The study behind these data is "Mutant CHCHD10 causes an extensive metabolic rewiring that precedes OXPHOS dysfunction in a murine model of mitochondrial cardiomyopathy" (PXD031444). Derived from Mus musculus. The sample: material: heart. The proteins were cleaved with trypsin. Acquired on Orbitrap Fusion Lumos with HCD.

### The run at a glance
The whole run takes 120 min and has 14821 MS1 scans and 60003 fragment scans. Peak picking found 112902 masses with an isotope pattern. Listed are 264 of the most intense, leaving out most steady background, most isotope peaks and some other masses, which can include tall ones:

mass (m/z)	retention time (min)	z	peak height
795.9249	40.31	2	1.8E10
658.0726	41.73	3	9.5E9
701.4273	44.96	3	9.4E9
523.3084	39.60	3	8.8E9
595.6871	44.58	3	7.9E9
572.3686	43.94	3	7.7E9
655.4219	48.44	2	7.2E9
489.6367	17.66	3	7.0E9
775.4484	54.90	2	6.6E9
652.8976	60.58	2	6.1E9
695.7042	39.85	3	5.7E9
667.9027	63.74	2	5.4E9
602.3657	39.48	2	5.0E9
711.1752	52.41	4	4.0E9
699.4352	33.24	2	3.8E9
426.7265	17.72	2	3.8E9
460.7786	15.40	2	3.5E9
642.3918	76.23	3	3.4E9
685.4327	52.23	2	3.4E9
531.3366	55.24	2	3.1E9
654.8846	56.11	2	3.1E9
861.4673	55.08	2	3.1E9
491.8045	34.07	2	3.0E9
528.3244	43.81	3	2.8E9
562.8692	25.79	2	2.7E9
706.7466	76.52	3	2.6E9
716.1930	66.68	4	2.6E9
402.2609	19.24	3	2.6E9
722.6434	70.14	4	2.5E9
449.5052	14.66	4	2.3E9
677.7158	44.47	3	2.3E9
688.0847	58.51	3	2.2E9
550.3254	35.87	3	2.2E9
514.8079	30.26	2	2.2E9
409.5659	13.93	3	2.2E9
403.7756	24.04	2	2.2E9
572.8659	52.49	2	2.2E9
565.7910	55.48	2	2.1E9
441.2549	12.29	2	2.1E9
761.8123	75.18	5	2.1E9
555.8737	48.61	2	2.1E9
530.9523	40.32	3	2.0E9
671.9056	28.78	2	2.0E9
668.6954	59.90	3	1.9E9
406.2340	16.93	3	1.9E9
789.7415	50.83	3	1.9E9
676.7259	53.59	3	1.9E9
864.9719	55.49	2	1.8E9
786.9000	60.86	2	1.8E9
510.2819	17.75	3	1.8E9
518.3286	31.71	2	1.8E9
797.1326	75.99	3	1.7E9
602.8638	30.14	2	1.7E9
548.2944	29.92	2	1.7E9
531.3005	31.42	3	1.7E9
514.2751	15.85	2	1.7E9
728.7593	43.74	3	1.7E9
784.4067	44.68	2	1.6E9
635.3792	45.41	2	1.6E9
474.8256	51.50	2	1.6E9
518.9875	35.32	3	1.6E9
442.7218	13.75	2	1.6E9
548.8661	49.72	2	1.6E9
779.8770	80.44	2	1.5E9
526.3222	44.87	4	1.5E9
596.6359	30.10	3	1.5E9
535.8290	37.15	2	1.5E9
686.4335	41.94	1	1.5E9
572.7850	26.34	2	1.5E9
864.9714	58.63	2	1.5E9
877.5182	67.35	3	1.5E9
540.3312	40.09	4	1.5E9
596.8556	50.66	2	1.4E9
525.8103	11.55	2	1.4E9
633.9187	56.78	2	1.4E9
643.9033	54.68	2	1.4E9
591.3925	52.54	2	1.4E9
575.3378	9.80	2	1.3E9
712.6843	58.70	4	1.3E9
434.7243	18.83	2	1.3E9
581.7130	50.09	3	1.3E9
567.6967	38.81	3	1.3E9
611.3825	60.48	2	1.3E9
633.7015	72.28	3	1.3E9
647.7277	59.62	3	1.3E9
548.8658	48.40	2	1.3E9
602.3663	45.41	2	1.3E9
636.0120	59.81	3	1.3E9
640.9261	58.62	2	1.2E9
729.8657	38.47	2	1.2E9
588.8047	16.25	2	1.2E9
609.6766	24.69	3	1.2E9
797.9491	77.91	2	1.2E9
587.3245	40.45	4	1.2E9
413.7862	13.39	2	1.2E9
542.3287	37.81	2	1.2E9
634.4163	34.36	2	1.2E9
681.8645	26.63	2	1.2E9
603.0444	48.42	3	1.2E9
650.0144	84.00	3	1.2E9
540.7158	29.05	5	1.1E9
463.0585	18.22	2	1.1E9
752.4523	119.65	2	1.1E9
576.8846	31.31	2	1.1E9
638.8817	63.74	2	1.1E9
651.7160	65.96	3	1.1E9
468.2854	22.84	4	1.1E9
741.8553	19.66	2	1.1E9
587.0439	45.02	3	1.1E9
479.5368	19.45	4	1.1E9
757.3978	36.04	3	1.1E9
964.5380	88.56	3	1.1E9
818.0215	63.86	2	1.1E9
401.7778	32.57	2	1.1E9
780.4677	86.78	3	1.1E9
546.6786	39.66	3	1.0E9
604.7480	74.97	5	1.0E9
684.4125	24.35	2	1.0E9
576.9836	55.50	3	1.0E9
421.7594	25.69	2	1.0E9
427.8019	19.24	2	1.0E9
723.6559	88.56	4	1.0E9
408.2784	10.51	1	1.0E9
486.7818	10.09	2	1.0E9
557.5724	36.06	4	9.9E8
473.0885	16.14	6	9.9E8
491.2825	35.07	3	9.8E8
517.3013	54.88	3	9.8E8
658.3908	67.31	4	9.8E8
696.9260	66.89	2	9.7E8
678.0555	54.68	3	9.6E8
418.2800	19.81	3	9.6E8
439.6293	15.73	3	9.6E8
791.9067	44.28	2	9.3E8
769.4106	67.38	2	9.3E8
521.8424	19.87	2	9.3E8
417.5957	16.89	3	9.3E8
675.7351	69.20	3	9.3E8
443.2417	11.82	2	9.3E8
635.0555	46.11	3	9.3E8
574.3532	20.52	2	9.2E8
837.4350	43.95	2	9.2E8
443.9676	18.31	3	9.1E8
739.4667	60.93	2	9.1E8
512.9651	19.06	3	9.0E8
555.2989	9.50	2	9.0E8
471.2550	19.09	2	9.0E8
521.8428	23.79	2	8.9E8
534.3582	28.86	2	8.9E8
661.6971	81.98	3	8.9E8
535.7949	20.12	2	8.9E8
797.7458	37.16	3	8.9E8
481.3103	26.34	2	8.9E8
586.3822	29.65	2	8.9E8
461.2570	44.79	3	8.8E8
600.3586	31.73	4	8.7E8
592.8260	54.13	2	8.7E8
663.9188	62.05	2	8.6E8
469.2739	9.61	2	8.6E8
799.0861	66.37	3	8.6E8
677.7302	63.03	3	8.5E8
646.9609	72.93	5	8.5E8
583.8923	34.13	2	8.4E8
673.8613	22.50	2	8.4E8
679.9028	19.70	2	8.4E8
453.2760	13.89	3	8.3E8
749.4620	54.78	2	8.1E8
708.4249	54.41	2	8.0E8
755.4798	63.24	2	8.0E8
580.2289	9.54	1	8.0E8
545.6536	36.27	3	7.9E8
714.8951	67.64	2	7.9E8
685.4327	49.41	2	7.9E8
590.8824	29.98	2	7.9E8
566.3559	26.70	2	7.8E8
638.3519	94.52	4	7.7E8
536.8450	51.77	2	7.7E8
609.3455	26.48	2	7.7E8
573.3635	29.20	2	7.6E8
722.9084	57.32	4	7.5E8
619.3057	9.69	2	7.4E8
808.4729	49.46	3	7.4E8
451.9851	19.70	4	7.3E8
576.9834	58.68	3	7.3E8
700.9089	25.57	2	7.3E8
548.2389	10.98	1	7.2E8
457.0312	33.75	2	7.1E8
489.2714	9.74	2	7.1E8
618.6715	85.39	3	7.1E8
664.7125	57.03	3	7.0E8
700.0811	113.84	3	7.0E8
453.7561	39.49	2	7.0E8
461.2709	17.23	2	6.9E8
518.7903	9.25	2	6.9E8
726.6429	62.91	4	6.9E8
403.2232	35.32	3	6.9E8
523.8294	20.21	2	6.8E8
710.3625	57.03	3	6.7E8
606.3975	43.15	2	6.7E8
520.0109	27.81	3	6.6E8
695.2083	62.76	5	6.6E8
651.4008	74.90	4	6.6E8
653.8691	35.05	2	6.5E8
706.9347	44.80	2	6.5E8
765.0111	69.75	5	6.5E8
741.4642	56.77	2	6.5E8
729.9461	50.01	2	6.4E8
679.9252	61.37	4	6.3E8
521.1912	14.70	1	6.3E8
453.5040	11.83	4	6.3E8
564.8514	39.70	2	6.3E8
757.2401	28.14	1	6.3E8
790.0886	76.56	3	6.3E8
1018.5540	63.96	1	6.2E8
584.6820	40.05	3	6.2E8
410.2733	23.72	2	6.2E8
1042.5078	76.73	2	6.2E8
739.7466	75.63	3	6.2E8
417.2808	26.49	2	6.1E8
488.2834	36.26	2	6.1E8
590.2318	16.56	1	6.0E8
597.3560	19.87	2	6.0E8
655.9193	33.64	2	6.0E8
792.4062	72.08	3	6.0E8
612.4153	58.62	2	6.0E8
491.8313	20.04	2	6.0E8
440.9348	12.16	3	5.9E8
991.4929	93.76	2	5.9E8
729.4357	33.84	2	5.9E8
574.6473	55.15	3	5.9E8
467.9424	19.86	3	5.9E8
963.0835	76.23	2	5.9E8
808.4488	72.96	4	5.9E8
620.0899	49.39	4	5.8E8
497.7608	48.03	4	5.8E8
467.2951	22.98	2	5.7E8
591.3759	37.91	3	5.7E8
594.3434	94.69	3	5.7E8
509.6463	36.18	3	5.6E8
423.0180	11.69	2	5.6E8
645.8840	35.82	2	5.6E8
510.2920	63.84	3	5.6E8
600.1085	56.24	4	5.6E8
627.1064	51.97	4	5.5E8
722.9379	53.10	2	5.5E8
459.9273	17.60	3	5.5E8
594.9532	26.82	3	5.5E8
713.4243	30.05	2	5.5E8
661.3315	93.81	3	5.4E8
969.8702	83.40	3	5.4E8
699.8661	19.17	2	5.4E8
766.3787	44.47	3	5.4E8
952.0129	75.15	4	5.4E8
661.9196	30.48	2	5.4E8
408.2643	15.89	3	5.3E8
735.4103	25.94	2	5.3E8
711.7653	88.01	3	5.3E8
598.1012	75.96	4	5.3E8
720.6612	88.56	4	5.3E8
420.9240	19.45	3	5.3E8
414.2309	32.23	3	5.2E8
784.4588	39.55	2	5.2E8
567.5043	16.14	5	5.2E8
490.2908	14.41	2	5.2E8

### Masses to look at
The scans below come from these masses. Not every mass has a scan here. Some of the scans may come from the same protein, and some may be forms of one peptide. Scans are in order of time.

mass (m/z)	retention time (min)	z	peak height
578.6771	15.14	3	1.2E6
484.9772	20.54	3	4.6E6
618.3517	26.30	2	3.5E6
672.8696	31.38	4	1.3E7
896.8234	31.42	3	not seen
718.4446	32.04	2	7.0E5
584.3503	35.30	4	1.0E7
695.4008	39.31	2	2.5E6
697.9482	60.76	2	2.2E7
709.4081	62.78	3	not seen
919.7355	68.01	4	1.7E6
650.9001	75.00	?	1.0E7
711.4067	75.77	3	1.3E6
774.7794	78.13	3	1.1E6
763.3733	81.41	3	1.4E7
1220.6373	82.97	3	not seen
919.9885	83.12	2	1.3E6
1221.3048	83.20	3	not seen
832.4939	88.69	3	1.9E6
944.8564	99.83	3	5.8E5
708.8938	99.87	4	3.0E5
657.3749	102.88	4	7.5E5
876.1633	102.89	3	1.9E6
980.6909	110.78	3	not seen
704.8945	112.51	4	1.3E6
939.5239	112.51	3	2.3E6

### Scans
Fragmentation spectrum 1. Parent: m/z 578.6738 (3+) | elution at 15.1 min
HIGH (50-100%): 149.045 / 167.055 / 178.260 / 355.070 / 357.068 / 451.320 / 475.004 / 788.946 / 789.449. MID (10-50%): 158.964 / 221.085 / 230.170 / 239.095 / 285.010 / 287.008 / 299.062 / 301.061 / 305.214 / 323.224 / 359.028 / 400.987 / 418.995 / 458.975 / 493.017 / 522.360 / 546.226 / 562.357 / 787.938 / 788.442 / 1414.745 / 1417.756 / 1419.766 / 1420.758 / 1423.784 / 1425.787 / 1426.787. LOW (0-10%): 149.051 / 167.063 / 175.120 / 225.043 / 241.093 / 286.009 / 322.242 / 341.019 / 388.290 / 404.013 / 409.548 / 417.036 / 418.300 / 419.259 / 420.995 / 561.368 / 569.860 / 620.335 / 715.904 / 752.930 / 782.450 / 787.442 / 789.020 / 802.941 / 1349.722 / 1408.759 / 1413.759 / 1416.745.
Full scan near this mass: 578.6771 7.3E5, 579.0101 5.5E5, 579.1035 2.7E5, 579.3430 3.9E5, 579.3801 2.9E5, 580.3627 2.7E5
Fragment ions: none
Candidate: unknown

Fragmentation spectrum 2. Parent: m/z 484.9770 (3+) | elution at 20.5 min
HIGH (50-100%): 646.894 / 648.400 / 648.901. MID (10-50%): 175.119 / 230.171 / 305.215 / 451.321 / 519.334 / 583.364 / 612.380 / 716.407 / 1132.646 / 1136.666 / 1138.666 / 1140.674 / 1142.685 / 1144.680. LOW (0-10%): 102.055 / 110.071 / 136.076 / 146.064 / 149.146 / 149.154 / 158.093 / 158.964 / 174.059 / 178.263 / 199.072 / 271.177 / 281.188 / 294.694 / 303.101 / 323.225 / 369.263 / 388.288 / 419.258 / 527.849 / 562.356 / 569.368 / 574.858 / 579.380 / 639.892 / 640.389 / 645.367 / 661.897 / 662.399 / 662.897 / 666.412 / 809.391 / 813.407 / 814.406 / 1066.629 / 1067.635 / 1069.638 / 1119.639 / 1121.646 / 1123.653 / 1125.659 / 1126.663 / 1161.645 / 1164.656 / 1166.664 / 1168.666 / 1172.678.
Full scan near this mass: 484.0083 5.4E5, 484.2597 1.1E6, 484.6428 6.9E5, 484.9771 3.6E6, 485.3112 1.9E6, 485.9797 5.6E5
Fragment ions:
y1 +R 175.119
y6 645.367
y7 +A 716.407
b1(2+) +(tmtpro)-K(tmtpro) 369.263
b5(2+) 519.334
b6(2+) +Q 583.364
y1-NH3 158.093
y2-NH3 271.177
tag ion 305.215
Candidate: (tmtpro)-K(tmtpro)ASAAQLR, 90%
From: NEDD8-conjugating enzyme Ubc12 (Ube2m, P61082)

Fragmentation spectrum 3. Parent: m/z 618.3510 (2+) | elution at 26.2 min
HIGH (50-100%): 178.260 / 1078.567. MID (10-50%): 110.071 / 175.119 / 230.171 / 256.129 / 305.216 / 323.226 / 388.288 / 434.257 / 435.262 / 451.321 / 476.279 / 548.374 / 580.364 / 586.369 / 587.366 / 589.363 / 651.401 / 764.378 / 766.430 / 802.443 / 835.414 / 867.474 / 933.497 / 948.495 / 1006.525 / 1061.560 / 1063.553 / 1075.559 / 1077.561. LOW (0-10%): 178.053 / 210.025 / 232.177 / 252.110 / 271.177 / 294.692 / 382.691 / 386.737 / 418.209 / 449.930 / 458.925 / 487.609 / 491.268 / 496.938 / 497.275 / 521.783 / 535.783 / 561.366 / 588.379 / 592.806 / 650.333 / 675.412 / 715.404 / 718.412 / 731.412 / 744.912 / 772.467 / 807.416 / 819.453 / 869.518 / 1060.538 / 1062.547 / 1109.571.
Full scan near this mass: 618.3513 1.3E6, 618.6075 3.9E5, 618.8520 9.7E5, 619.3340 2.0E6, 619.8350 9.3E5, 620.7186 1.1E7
Fragment ions:
y1 +R 175.119
y5 586.369
y6 +E 715.404
y7 +S 802.443
b1 +(tmtpro)-E 434.257
b3 +SE 650.333
b4 +N 764.378
b5 +A 835.414
b6 +I 948.495
y2-NH3 271.177
a5 807.416
tag ion 305.216
Candidate: (tmtpro)-ESENAIIR, 99%
From: Swi5-dependent recombination DNA repair protein 1 homolog (Sfr1, Q8BP27)

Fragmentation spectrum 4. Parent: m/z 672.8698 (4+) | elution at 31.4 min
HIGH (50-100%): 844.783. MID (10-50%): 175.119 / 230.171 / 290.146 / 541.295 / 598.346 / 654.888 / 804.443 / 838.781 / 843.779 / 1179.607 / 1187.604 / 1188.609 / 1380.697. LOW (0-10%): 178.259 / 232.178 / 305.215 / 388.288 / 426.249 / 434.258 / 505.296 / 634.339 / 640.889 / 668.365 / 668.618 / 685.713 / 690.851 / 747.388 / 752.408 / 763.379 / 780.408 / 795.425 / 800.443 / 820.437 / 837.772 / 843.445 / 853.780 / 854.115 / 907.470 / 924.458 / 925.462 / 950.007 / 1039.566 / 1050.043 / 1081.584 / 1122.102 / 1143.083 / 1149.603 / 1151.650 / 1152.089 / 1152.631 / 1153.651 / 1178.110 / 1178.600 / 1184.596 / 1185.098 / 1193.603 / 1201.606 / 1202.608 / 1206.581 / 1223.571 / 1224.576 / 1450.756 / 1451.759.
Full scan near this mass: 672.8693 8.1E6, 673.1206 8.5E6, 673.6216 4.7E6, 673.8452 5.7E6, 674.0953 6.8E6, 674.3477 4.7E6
Fragment ions:
y1 +R 175.119
y2 +D 290.146
y4(2+) +K(tmtpro)E 426.249
y6 +TE 1081.584
y6(2+) 541.295
y9 +PSD 1380.697
y9(2+) 690.851
y10(2+) +L 747.388
y12(3+) +EK(tmtpro) 685.713
y14(3+) +AE 752.408
b1 +(tmtpro)-E 434.258
b2 +A 505.296
b3 +E 634.339
b4 +E 763.379
b5(2+) +K(tmtpro) 598.346
b6(2+) +L 654.888
b9(2+) +PSD 804.443
b13(3+) 800.443
b14(3+) +D 838.781
y7-H2O 1178.600
prec-H2O(4+) 668.365
prec-NH3(4+) 668.618
tag ion 305.215
Candidate: (tmtpro)-EAEEK(tmtpro)LPSDTEK(tmtpro)EDR, 99%
From: Reticulon-4 (Rtn4, Q99P72)

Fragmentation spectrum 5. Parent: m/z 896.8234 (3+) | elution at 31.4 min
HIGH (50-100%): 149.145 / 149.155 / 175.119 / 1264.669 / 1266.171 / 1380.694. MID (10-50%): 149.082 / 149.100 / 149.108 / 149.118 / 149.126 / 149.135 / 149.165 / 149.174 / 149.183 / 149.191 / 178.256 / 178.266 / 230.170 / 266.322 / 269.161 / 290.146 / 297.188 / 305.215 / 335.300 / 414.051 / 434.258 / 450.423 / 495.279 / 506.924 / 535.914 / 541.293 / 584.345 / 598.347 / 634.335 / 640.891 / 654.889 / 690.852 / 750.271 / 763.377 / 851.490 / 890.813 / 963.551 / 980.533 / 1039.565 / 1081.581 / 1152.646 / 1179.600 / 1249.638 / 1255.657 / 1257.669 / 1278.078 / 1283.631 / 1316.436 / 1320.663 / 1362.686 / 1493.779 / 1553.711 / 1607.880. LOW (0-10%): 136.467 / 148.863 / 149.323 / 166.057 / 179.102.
The same neutral mass as scan 4, at another charge and at about the same time. Recurring here: that scan's b5(2+), b6(2+), y1, y2, y6, y6(2+), y9 and y9(2+).
Fragment ions:
y1 +R 175.119
y2 +D 290.146
y4 +K(tmtpro)E 851.490
y5 +E 980.533
y6 +T 1081.581
y6(2+) 541.293
y8 +SD 1283.631
y9 +P 1380.694
y9(2+) 690.852
y10 +L 1493.779
y11(2+) +K(tmtpro) 963.551
b1 +(tmtpro)-E 434.258
b3 +AE 634.335
b4 +E 763.377
b5(2+) +K(tmtpro) 598.347
b6(2+) +L 654.889
b9 +PSD 1607.880
b14(2+) 1257.669
y9-H2O 1362.686
prec-H2O(3+) 890.813
tag ion 305.215
Candidate: (tmtpro)-EAEEK(tmtpro)LPSDTEK(tmtpro)EDR, 99%
From: Reticulon-4 (Rtn4, Q99P72)

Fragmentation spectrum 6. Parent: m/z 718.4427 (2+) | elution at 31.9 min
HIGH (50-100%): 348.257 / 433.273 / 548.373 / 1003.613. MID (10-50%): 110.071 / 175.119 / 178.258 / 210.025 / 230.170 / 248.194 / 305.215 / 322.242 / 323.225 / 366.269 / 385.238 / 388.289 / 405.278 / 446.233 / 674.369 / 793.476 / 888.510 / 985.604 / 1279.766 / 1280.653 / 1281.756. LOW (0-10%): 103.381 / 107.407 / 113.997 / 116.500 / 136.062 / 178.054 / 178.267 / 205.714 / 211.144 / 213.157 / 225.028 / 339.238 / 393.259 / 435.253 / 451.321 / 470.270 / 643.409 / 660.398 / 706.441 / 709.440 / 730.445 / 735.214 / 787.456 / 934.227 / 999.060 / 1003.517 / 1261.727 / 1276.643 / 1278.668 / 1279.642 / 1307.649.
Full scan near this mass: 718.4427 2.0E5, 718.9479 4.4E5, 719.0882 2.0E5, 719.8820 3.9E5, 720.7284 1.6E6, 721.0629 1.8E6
Fragment ions:
y1 +K(tmtpro) 451.321
y2 +P 548.373
y4 +GT 706.441
y5 +S 793.476
y7 +PL 1003.613
b1 +(tmtpro)-Q 433.273
b3 +PL 643.409
b4 +S 730.445
b5 +G 787.456
b6 +T 888.510
y7-H2O 985.604
a1 405.278
prec-H2O(2+) 709.440
internal-PL 211.144
tag ion 305.215
Candidate: (tmtpro)-QPLSGTPK(tmtpro), 99%
From: Swi5-dependent recombination DNA repair protein 1 homolog (Sfr1, Q8BP27)

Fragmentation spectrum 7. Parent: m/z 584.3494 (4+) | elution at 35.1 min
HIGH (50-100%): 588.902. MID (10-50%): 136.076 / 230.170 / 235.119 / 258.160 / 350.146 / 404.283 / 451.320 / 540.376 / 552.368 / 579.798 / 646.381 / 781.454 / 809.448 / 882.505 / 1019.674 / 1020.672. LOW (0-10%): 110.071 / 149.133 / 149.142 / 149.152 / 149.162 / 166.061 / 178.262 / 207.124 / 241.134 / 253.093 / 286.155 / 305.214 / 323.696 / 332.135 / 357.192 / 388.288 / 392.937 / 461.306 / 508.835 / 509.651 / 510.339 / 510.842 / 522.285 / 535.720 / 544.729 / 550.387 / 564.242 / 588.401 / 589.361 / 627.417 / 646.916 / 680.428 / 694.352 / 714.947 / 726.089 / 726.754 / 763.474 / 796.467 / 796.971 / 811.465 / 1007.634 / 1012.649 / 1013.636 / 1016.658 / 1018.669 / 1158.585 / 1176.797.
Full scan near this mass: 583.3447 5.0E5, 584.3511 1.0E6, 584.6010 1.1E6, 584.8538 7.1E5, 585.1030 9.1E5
Fragment ions:
y1 +K(tmtpro) 451.320
y2 +V 550.387
y4(2+) +PK(tmtpro) 540.376
y5 +P 1176.797
y5(2+) 588.902
y5(3+) 392.937
y7(2+) +HD 714.947
y8(2+) +P 763.474
b1 +(tmtpro)-V 404.283
b2 +G 461.306
b3 +Q 589.361
b4 +G 646.381
b5 +Y 809.448
b7(2+) +PH 522.285
b8 +D 1158.585
b8(2+) 579.798
a5 781.454
internal-PH-CO 207.124
internal-PH 235.119
internal-HD 253.093
internal-PHD 350.146
internal-PPK(tmtpro) 627.417
immonium H 110.071
immonium Y 136.076
tag ion 305.214
Candidate: (tmtpro)-VGQGYPHDPPK(tmtpro)VK(tmtpro), 99%
From: NEDD8-conjugating enzyme Ubc12 (Ube2m, P61082)

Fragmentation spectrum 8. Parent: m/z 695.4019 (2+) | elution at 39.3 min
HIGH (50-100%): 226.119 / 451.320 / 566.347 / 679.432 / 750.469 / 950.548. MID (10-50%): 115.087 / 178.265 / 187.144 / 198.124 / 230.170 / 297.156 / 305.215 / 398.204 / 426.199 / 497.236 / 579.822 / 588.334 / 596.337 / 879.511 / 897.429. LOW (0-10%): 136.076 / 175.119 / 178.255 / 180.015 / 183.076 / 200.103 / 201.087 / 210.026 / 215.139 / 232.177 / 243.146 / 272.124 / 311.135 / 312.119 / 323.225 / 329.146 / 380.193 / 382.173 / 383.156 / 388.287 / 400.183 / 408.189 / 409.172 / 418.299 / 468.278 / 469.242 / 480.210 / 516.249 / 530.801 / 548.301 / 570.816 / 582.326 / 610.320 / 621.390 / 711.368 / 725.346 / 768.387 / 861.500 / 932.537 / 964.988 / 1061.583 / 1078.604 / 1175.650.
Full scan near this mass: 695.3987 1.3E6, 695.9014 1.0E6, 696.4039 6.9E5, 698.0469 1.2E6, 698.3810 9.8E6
Fragment ions:
y1 +K(tmtpro) 451.320
y2 +D 566.347
y3 +L 679.432
y4 +A 750.469
y5 +E 879.511
y6 +A 950.548
y7 +Q 1078.604
y8 +P 1175.650
y8(2+) 588.334
b2 +TL 215.139
b7 711.368
y5-H2O 861.500
y6-H2O 932.537
y7-NH3 1061.583
y7-H2O(2+) 530.801
y8-NH3(2+) 579.822
a2 187.144
internal-AE-H2O 183.076
internal-PQ-CO 198.124
internal-QA 200.103
internal-AE 201.087
internal-PQ 226.119
internal-AEA 272.124
internal-PQA 297.156
internal-QAE-H2O 311.135
internal-QAE 329.146
internal-QAEA 400.183
internal-PQAE 426.199
internal-PQAEA 497.236
internal-PQAEAL 610.320
tag ion 305.215
Candidate: TLPQAEALDK(tmtpro), 99%
From: GTP:AMP phosphotransferase AK3, mitochondrial (Ak3, Q9WTP7)

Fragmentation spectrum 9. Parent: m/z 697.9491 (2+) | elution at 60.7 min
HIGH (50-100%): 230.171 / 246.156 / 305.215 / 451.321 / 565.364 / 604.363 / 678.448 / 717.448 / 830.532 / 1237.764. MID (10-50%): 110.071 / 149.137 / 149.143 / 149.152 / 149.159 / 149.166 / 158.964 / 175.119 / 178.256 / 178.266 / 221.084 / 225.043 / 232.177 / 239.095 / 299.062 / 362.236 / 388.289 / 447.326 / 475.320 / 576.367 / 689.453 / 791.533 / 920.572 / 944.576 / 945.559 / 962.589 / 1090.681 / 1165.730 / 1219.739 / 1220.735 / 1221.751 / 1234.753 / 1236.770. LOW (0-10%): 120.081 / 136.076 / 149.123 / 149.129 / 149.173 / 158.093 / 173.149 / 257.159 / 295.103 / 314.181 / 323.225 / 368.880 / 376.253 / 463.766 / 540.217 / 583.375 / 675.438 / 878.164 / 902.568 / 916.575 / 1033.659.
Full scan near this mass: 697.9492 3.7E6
Fragment ions:
y1 +K(tmtpro) 451.321
y2 +N 565.364
y3 +L 678.448
y4 +I 791.533
y5 +E 920.572
y6 +I 1033.659
b1 +(tmtpro)-G 362.236
b2 +I 475.320
b3 +E 604.363
b4 +I 717.448
b5 +L 830.532
b6 +N 944.576
y5-H2O 902.568
a2 447.326
a3 576.367
a4 689.453
a6 916.575
tag ion 305.215
Candidate: (tmtpro)-GIEILNK(tmtpro), 99%
From: Inter-alpha-trypsin inhibitor heavy chain H1 (Itih1, Q61702)

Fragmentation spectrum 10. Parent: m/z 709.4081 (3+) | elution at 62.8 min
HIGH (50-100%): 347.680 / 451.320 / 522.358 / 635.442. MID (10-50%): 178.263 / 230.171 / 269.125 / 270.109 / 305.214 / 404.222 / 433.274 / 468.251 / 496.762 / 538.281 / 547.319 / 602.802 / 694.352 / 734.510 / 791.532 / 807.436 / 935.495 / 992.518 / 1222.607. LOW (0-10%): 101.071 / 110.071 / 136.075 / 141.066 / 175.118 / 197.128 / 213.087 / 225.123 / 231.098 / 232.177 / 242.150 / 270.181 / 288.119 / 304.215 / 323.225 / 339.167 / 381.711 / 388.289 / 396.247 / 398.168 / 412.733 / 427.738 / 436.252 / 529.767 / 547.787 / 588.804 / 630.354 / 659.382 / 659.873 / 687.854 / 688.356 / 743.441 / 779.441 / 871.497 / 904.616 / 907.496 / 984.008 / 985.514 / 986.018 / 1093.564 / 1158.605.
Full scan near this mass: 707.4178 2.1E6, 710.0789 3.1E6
Fragment ions:
y1 +K(tmtpro) 451.320
y2 +A 522.358
y3 +L 635.442
y4 +V 734.510
y5 +G 791.532
y6 +I 904.616
b1 +(tmtpro)-Q 433.274
b2 +N 547.319
b3 +M(ox) 694.352
b4 +L 807.436
b5 +Q 935.495
b6 +G 992.518
b7 +T 1093.564
b8 +E 1222.607
b3-CH4SO 630.354
b4-CH4SO 743.441
b5-CH4SO 871.497
b8-CH4SO 1158.605
a4 779.441
a5 907.496
internal-TE-H2O 213.087
internal-TE 231.098
internal-LQ 242.150
internal-GTE-H2O 270.109
internal-IGV 270.181
internal-GTE 288.119
immonium Q 101.071
tag ion 305.214
Candidate: (tmtpro)-QNM(ox)LQGTEIGVLAK(tmtpro), 99%
From: GTP:AMP phosphotransferase AK3, mitochondrial (Ak3, Q9WTP7)

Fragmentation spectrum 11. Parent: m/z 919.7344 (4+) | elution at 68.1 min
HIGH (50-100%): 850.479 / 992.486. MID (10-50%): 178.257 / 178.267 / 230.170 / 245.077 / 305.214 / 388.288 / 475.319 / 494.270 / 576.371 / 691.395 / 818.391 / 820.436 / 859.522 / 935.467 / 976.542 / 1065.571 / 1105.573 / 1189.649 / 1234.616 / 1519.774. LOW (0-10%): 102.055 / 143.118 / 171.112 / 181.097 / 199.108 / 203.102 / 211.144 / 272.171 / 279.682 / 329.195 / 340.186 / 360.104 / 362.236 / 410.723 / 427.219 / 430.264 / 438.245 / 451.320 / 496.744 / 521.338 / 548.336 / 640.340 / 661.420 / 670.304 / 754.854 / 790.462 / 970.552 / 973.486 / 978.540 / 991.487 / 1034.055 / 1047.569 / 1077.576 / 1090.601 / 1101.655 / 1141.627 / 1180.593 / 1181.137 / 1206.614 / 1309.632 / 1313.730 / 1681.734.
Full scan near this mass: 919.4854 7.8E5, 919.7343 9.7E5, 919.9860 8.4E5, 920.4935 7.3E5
Fragment ions:
y2 +PR 272.171
y3 +G 329.195
b1 +(tmtpro)-G 362.236
b2 +L 475.319
b3 +T 576.371
b4 +D 691.395
b5 +E 820.436
b6 +D 935.467
b7 +G 992.486
b8 +L 1105.573
b9 +E 1234.616
y6-CH4SO 640.340
y8-CH4SO 850.479
y9-CH4SO 978.540
y10-CH4SO 1065.571
y11-CH4SO 1180.593
y12-CH4SO 1309.632
y14-CH4SO 1519.774
a8 1077.576
a9 1206.614
internal-LEP 340.186
internal-DED 360.104
internal-PTID 427.219
internal-IDK(tmtpro) 661.420
internal-PLEDSQ 670.304
internal-PTIDK(tmtpro) 859.522
immonium E 102.055
tag ion 305.214
Candidate: (tmtpro)-GLTDEDGLEPTIDK(tmtpro)PLEDSQPLEM(ox)VGPR, 90%
From: Inter-alpha-trypsin inhibitor heavy chain H1 (Itih1, Q61702)

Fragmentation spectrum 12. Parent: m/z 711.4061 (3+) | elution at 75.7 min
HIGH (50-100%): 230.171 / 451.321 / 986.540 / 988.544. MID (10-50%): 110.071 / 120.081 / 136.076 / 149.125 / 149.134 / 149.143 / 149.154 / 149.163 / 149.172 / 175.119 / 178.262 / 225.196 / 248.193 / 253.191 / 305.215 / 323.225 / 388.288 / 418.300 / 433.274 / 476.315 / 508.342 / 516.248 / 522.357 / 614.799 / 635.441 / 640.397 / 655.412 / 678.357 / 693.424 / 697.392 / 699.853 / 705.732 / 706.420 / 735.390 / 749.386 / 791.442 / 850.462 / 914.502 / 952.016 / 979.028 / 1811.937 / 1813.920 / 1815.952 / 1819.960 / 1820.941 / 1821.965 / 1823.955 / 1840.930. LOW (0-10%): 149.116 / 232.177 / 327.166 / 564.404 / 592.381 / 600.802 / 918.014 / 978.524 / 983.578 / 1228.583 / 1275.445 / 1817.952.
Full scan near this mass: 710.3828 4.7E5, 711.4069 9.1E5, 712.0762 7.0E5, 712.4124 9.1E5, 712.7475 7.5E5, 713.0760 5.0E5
Fragment ions:
y1 +K(tmtpro) 451.321
y2 +A 522.357
y3 +L 635.441
b1 +(tmtpro)-Q 433.274
b3 +NM 678.357
b4 +L 791.442
b8 1228.583
prec-NH3(3+) 705.732
tag ion 305.215
Candidate: (tmtpro)-QNMLQGTEIGVLAK(tmtpro) and a sodium ion in place of a proton (+21.982 Da), position not fixed by the fragments, 40%
From: GTP:AMP phosphotransferase AK3, mitochondrial (Ak3, Q9WTP7), if the peptide is right

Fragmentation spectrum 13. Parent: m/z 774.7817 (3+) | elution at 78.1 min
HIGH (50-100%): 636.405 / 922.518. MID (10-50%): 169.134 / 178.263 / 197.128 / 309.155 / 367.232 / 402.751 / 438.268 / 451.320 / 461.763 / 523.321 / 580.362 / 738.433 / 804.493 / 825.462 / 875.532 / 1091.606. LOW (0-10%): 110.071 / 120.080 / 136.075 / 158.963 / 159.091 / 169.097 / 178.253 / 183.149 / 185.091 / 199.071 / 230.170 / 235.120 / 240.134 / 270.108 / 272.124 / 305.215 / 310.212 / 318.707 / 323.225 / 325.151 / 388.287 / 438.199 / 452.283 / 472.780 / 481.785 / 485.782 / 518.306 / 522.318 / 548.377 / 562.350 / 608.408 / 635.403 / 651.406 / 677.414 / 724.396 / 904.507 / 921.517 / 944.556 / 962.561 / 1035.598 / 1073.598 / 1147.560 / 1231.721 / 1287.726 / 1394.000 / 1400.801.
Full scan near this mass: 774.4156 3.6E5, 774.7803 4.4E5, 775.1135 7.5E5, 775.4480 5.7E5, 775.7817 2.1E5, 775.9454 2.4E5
Fragment ions:
y1 +K(tmtpro) 451.320
y2 +E 580.362
y3 +A 651.406
y4 +S 738.433
y5 +S 825.462
y6 +P 922.518
y6(2+) 461.763
y7 +I 1035.598
y7(2+) 518.306
y9 +PV 1231.721
y11(2+) +SE 724.396
b1 +(tmtpro)-F 452.283
b2 +A 523.321
b3 +L 636.405
b5 +PA 804.493
b6 +A 875.532
b7 +S 962.561
b8 +E 1091.606
b10 +PV 1287.726
b11 +I 1400.801
y2-H2O 562.350
y6-H2O 904.507
b7-H2O 944.556
b8-H2O 1073.598
a3 608.408
internal-PA 169.097
internal-PV-CO 169.134
internal-PS 185.091
internal-PV 197.128
internal-PAA 240.134
internal-PSS 272.124
internal-PVI 310.212
immonium F 120.080
tag ion 305.215
Candidate: (tmtpro)-FALPAASEPVIPSSAEK(tmtpro), 99%
From: Reticulon-4 (Rtn4, Q99P72)

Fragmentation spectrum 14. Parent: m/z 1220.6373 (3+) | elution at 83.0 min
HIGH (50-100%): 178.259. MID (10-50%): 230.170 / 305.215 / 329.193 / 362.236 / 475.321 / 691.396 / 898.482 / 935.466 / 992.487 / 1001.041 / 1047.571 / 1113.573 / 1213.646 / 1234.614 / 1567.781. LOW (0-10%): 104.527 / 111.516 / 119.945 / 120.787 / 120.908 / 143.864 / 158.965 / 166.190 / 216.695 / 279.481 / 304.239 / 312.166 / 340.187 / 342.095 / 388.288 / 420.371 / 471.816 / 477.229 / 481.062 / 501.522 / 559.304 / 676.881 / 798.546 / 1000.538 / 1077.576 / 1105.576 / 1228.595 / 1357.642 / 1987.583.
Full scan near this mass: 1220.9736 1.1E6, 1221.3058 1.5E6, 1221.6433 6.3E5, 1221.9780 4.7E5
Relative to scan 11, this peptide measures about 16.02 Da lighter. Recurring here: that scan's b1, b2, b4, b6, b7, b8, b9 and y3.
Fragment ions:
y3 +GPR 329.193
y5 +MV 559.304
y8 +PLE 898.482
y10 +SQ 1113.573
y11 +D 1228.595
y12 +E 1357.642
y14 +PL 1567.781
y15(2+) +K(tmtpro) 1000.538
y19(2+) 1213.646
b1 +(tmtpro)-G 362.236
b2 +L 475.321
b4 +TD 691.396
b6 +ED 935.466
b7 +G 992.487
b8 +L 1105.576
b9 +E 1234.614
y3-NH3 312.166
a8 1077.576
internal-LEP 340.187
tag ion 305.215
y15(2+) M+1 1001.041
Candidate: (tmtpro)-GLTDEDGLEPTIDK(tmtpro)PLEDSQPLEMVGPR, 99%
From: Inter-alpha-trypsin inhibitor heavy chain H1 (Itih1, Q61702)

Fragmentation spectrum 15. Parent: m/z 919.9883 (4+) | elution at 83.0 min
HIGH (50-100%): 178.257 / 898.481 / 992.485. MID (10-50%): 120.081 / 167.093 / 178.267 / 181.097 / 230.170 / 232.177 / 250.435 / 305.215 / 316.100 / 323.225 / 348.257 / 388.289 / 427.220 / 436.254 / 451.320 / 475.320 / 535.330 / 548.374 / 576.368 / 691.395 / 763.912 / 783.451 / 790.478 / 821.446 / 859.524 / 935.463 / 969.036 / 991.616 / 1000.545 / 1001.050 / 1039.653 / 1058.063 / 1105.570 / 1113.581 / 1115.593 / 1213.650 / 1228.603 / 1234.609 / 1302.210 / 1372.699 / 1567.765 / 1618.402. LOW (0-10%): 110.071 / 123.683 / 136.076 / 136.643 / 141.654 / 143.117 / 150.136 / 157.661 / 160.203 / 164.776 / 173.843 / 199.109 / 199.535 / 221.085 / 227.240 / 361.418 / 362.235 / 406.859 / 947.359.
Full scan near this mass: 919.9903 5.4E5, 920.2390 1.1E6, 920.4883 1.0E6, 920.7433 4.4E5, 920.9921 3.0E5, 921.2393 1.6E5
Fragment ions:
y8 898.481
y10 +SQ 1113.581
y11 +D 1228.603
y15(2+) 1000.545
y16(2+) +D 1058.063
b1 +(tmtpro)-G 362.235
b2 +L 475.320
b3 +T 576.368
b4 +D 691.395
b6 +ED 935.463
b7 +G 992.485
b8 +L 1105.570
b9 +E 1234.609
a3 548.374
tag ion 305.215
y15(2+) M+1 1001.050
Candidate: (tmtpro)-GLTDEDGLEP(ox)TIDK(tmtpro)PLEDSQPLEMVGPR picked at isotope +1, 60%
From: Inter-alpha-trypsin inhibitor heavy chain H1 (Itih1, Q61702), if the peptide is right

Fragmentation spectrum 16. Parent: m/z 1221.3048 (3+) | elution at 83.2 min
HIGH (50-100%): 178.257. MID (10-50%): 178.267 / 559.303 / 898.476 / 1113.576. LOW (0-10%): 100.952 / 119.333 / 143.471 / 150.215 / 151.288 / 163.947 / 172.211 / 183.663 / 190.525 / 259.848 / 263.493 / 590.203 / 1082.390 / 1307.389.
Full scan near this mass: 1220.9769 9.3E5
Fragment ions:
y5 559.303
y8 +PLE 898.476
y10 +SQ 1113.576
Candidate: (tmtpro)-GLTDEDGLEPTIDK(tmtpro)PLEDSQPLEMVGPR picked at isotope +2, 60%
From: Inter-alpha-trypsin inhibitor heavy chain H1 (Itih1, Q61702), if the peptide is right

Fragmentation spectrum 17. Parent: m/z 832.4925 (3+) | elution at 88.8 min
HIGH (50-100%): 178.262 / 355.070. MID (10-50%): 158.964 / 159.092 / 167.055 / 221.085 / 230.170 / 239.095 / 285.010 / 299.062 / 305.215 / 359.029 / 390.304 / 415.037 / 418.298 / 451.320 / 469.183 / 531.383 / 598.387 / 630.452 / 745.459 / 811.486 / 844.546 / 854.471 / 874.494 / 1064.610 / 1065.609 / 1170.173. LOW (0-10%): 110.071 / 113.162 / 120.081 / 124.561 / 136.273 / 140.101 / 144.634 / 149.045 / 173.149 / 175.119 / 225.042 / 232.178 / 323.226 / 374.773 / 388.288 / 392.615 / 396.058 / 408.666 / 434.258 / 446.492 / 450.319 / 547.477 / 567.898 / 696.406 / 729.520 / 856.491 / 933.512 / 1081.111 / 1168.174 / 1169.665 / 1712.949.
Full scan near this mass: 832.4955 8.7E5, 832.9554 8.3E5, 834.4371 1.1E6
Fragment ions:
y1 +K(tmtpro) 451.320
y2 +F 598.387
y3 +F 745.459
y4 +E 874.494
y10(2+) 933.512
b1 +(tmtpro)-L 418.298
b2 +L 531.383
b3 +V 630.452
b4 +V 729.520
b5 +D 844.546
b9(2+) 811.486
y4-H2O 856.491
a1 390.304
immonium F 120.081
tag ion 305.215
Candidate: (tmtpro)-LLVVDK(tmtpro)ETDEFFK(tmtpro), 99%
From: Na(+)/H(+) exchange regulatory cofactor NHE-RF1 (Nherf1, P70441)

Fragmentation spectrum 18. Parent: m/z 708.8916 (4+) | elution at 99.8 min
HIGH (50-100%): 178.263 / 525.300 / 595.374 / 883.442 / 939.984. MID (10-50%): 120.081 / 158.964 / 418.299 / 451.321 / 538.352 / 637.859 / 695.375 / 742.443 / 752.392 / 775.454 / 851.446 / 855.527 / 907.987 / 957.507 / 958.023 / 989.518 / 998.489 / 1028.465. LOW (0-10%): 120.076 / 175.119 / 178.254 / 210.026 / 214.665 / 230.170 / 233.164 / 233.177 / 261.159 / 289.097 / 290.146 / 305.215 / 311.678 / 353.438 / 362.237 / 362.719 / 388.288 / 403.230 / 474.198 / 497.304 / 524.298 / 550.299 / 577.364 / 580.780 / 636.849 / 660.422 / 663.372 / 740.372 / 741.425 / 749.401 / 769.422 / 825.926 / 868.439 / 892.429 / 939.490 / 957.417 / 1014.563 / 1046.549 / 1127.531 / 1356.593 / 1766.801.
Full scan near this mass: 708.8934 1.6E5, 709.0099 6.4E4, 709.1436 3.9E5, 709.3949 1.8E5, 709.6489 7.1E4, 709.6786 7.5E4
Fragment ions:
y1 +K(tmtpro) 451.321
y2 +S 538.352
y3 +G 595.374
y4 +F 742.443
y5 +L 855.527
b1 +(tmtpro)-I 418.299
b3 +LE 660.422
b4 +D 775.454
b8(2+) 637.859
b9(2+) +D 695.375
b10(2+) +N 752.392
b11(2+) +F 825.926
b12(2+) +D 883.442
b13(2+) +L 939.984
b14(2+) +V 989.518
y3-H2O 577.364
y4-H2O(2+) 362.719
internal-LF-CO 233.164
internal-LF 261.159
immonium F 120.081
tag ion 305.215
Candidate: (tmtpro)-ILEDM(ox)RPVDNFDLVLFGSK(tmtpro), 99%
From: Inter-alpha-trypsin inhibitor heavy chain H1 (Itih1, Q61702)
Probably co-isolated: (tmtpro)-GYPFNDVC(cam)QWFIDR [z=3] - y1 175.119, y2 290.146, y3 403.230, b2 525.300, y4 550.299, b4 769.422, b6 998.489

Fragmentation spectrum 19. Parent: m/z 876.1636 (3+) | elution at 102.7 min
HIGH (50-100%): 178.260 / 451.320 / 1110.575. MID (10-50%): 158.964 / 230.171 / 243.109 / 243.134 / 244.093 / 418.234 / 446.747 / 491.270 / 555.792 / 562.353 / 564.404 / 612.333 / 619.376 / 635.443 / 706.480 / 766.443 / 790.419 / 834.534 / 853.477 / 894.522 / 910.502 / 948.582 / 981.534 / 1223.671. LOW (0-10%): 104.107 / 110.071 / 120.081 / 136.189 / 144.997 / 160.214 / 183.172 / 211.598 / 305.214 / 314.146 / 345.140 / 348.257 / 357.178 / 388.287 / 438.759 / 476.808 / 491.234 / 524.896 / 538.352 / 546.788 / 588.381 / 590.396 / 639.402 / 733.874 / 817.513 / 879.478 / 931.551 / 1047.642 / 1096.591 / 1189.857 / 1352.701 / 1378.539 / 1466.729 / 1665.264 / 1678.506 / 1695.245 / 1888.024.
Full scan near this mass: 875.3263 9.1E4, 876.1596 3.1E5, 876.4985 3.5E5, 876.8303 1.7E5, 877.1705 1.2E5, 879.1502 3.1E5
Fragment ions:
y1 +K(tmtpro) 451.320
y2 +L 564.404
y3 +A 635.443
y4 +A 706.480
y5 +Q 834.534
y6 +N 948.582
y7 +V 1047.642
b3 +(tmtpro)-GTV 562.353
b4 +G 619.376
b5 +F 766.443
b6 +S 853.477
b7 +G 910.502
b8 +A 981.534
b9 +E 1110.575
b10 +L 1223.671
b11 +E 1352.701
y5-NH3 817.513
y6-NH3 931.551
internal-NQ 243.109
internal-EL 243.134
internal-EN 244.093
internal-NQA 314.146
internal-SGAE 345.140
internal-LEN 357.178
immonium F 120.081
tag ion 305.214
Candidate: (tmtpro)-GTVGFSGAELENLVNQAALK(tmtpro), 99%
From: ATP-dependent zinc metalloprotease YME1L1 (Yme1l1, O88967)

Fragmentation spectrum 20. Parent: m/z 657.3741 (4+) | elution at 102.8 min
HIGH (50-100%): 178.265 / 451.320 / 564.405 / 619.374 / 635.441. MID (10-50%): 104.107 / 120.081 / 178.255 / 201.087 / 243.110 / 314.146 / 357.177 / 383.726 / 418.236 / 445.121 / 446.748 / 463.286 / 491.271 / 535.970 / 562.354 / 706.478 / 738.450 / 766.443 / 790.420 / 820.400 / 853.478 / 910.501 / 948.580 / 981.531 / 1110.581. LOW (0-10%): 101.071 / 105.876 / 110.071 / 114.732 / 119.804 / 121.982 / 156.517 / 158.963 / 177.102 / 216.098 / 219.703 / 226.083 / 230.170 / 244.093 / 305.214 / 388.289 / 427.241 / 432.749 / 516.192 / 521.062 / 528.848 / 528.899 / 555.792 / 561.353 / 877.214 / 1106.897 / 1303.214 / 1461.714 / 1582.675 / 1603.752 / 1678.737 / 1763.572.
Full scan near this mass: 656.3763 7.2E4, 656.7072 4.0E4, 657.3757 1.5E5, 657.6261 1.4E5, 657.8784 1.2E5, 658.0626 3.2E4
Same neutral mass as scan 19, at another charge and at about the same time. The peaks in common include scan 19's b7, b8, b9, y1, y2, y3, y4 and y6.
Fragment ions:
y1 +K(tmtpro) 451.320
y2 +L 564.405
y3 +A 635.441
y4 +A 706.478
y6 +NQ 948.580
b2 +(tmtpro)-GT 463.286
b3 +V 562.354
b4 +G 619.374
b5 +F 766.443
b6 +S 853.478
b7 +G 910.501
b8 +A 981.531
b9 +E 1110.581
a5 738.450
internal-AE 201.087
internal-SGA 216.098
internal-EN-H2O 226.083
internal-NQ 243.110
internal-EN 244.093
internal-NQA 314.146
internal-LEN 357.177
immonium Q 101.071
immonium F 120.081
tag ion 305.214
Candidate: (tmtpro)-GTVGFSGAELENLVNQAALK(tmtpro), 99%
From: ATP-dependent zinc metalloprotease YME1L1 (Yme1l1, O88967)

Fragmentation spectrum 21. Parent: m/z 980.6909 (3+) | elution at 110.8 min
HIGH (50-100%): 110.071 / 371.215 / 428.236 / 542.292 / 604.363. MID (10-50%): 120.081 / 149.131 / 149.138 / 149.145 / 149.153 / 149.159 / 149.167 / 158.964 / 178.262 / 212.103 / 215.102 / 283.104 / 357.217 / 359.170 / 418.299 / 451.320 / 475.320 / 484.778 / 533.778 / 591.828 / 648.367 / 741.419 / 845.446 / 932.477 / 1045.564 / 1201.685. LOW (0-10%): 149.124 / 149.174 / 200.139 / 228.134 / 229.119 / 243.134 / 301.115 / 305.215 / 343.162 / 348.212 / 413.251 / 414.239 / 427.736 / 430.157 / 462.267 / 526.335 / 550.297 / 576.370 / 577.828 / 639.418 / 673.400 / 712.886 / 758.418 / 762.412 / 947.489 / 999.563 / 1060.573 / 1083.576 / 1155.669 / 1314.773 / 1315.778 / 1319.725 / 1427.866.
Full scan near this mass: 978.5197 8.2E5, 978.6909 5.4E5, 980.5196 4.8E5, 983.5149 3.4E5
Fragment ions: none
Candidate: no confident match

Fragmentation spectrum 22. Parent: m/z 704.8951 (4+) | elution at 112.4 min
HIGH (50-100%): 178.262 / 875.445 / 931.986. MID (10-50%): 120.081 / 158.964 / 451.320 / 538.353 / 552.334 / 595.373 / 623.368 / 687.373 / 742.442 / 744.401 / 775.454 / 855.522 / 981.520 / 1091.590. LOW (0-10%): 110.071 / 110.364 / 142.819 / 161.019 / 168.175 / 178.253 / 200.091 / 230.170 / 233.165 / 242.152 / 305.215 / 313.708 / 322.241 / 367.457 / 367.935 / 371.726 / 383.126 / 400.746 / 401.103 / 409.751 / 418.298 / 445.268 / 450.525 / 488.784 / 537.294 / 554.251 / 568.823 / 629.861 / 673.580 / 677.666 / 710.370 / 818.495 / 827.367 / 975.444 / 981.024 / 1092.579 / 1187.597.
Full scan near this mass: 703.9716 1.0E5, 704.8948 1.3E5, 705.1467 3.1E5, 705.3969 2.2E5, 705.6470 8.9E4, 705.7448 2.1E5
Relative to scan 18, this peptide measures about 15.99 Da lighter. Shared peaks include scan 18's b1, b4, y1, y2, y3, y4 and y5. Moved by the same mass, divided by the ion's charge: that scan's b8(2+) to 629.861, b9(2+) to 687.373, b10(2+) to 744.401, b12(2+) to 875.445, b13(2+) to 931.986.
Fragment ions:
y1 +K(tmtpro) 451.320
y2 +S 538.353
y3 +G 595.373
y4 +F 742.442
y4(2+) 371.726
y5 +L 855.522
b1 +(tmtpro)-I 418.298
b4 +LED 775.454
b8(2+) 629.861
b9(2+) +D 687.373
b10(2+) +N 744.401
b12(2+) +FD 875.445
b13(2+) +L 931.986
b14(2+) +V 981.520
immonium F 120.081
tag ion 305.215
Candidate: (tmtpro)-ILEDMRPVDNFDLVLFGSK(tmtpro), 99%
From: Inter-alpha-trypsin inhibitor heavy chain H1 (Itih1, Q61702)

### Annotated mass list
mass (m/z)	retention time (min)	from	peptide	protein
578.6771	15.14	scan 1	unassigned	-
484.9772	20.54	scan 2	(tmtpro)-K(tmtpro)ASAAQLR	Ube2m
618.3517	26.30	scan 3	(tmtpro)-ESENAIIR	Sfr1
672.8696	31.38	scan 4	(tmtpro)-EAEEK(tmtpro)LPSDTEK(tmtpro)EDR	Rtn4
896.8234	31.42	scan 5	(tmtpro)-EAEEK(tmtpro)LPSDTEK(tmtpro)EDR	Rtn4
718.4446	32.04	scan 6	(tmtpro)-QPLSGTPK(tmtpro)	Sfr1
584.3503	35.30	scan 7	(tmtpro)-VGQGYPHDPPK(tmtpro)VK(tmtpro)	Ube2m
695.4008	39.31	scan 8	TLPQAEALDK(tmtpro)	Ak3
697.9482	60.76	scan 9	(tmtpro)-GIEILNK(tmtpro)	Itih1
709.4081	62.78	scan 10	(tmtpro)-QNM(ox)LQGTEIGVLAK(tmtpro)	Ak3
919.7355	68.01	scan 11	(tmtpro)-GLTDEDGLEPTIDK(tmtpro)PLEDSQPLEM(ox)VGPR	Itih1
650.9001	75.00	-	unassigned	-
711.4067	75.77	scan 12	(tmtpro)-QNMLQGTEIGVLAK(tmtpro) and a sodium ion in place of a proton (+21.982 Da), position not fixed by the fragments (only a guess)	Ak3, if the peptide is right
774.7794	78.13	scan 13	(tmtpro)-FALPAASEPVIPSSAEK(tmtpro)	Rtn4
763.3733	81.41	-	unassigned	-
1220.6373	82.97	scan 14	(tmtpro)-GLTDEDGLEPTIDK(tmtpro)PLEDSQPLEMVGPR	Itih1
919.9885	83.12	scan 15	(tmtpro)-GLTDEDGLEP(ox)TIDK(tmtpro)PLEDSQPLEMVGPR picked at isotope +1 (uncertain)	Itih1, if the peptide is right
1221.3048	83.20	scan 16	(tmtpro)-GLTDEDGLEPTIDK(tmtpro)PLEDSQPLEMVGPR picked at isotope +2 (uncertain)	Itih1, if the peptide is right
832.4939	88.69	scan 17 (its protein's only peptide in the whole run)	(tmtpro)-LLVVDK(tmtpro)ETDEFFK(tmtpro)	Nherf1 (rests on one peptide)
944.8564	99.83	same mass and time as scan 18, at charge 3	(tmtpro)-ILEDM(ox)RPVDNFDLVLFGSK(tmtpro)	Itih1
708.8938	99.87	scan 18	(tmtpro)-ILEDM(ox)RPVDNFDLVLFGSK(tmtpro)	Itih1
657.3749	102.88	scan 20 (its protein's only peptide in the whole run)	(tmtpro)-GTVGFSGAELENLVNQAALK(tmtpro)	Yme1l1 (rests on one peptide)
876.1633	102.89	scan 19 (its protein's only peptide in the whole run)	(tmtpro)-GTVGFSGAELENLVNQAALK(tmtpro)	Yme1l1 (rests on one peptide)
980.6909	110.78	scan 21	unassigned	-
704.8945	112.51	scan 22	(tmtpro)-ILEDMRPVDNFDLVLFGSK(tmtpro)	Itih1
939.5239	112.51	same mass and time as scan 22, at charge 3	(tmtpro)-ILEDMRPVDNFDLVLFGSK(tmtpro)	Itih1

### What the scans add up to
- Scans 2 and 7: 2 peptides of NEDD8-conjugating enzyme Ubc12 (Ube2m, P61082). These scans cover residues 26-33 and 82-94 of its 183 residues.
- Scans 3 and 6: 2 peptides of Swi5-dependent recombination DNA repair protein 1 homolog (Sfr1, Q8BP27). These scans cover residues 124-131 and 215-222 of its 319 residues.
- Scans 4, 5 and 13: 2 peptides of Reticulon-4 (Rtn4, Q99P72). These scans cover residues 173-189 and 946-960 of its 1162 residues.
- Scans 8 and 10: 2 peptides of GTP:AMP phosphotransferase AK3, mitochondrial (Ak3, Q9WTP7). These scans cover residues 44-57 and 95-104 of its 227 residues. Scan 12 may belong here too.
- Scans 9, 11, 14, 18 and 22: 3 peptides of Inter-alpha-trypsin inhibitor heavy chain H1 (Itih1, Q61702). These scans cover residues 315-333, 374-380 and 610-637 of its 907 residues. Scans 15 and 16 may belong here too.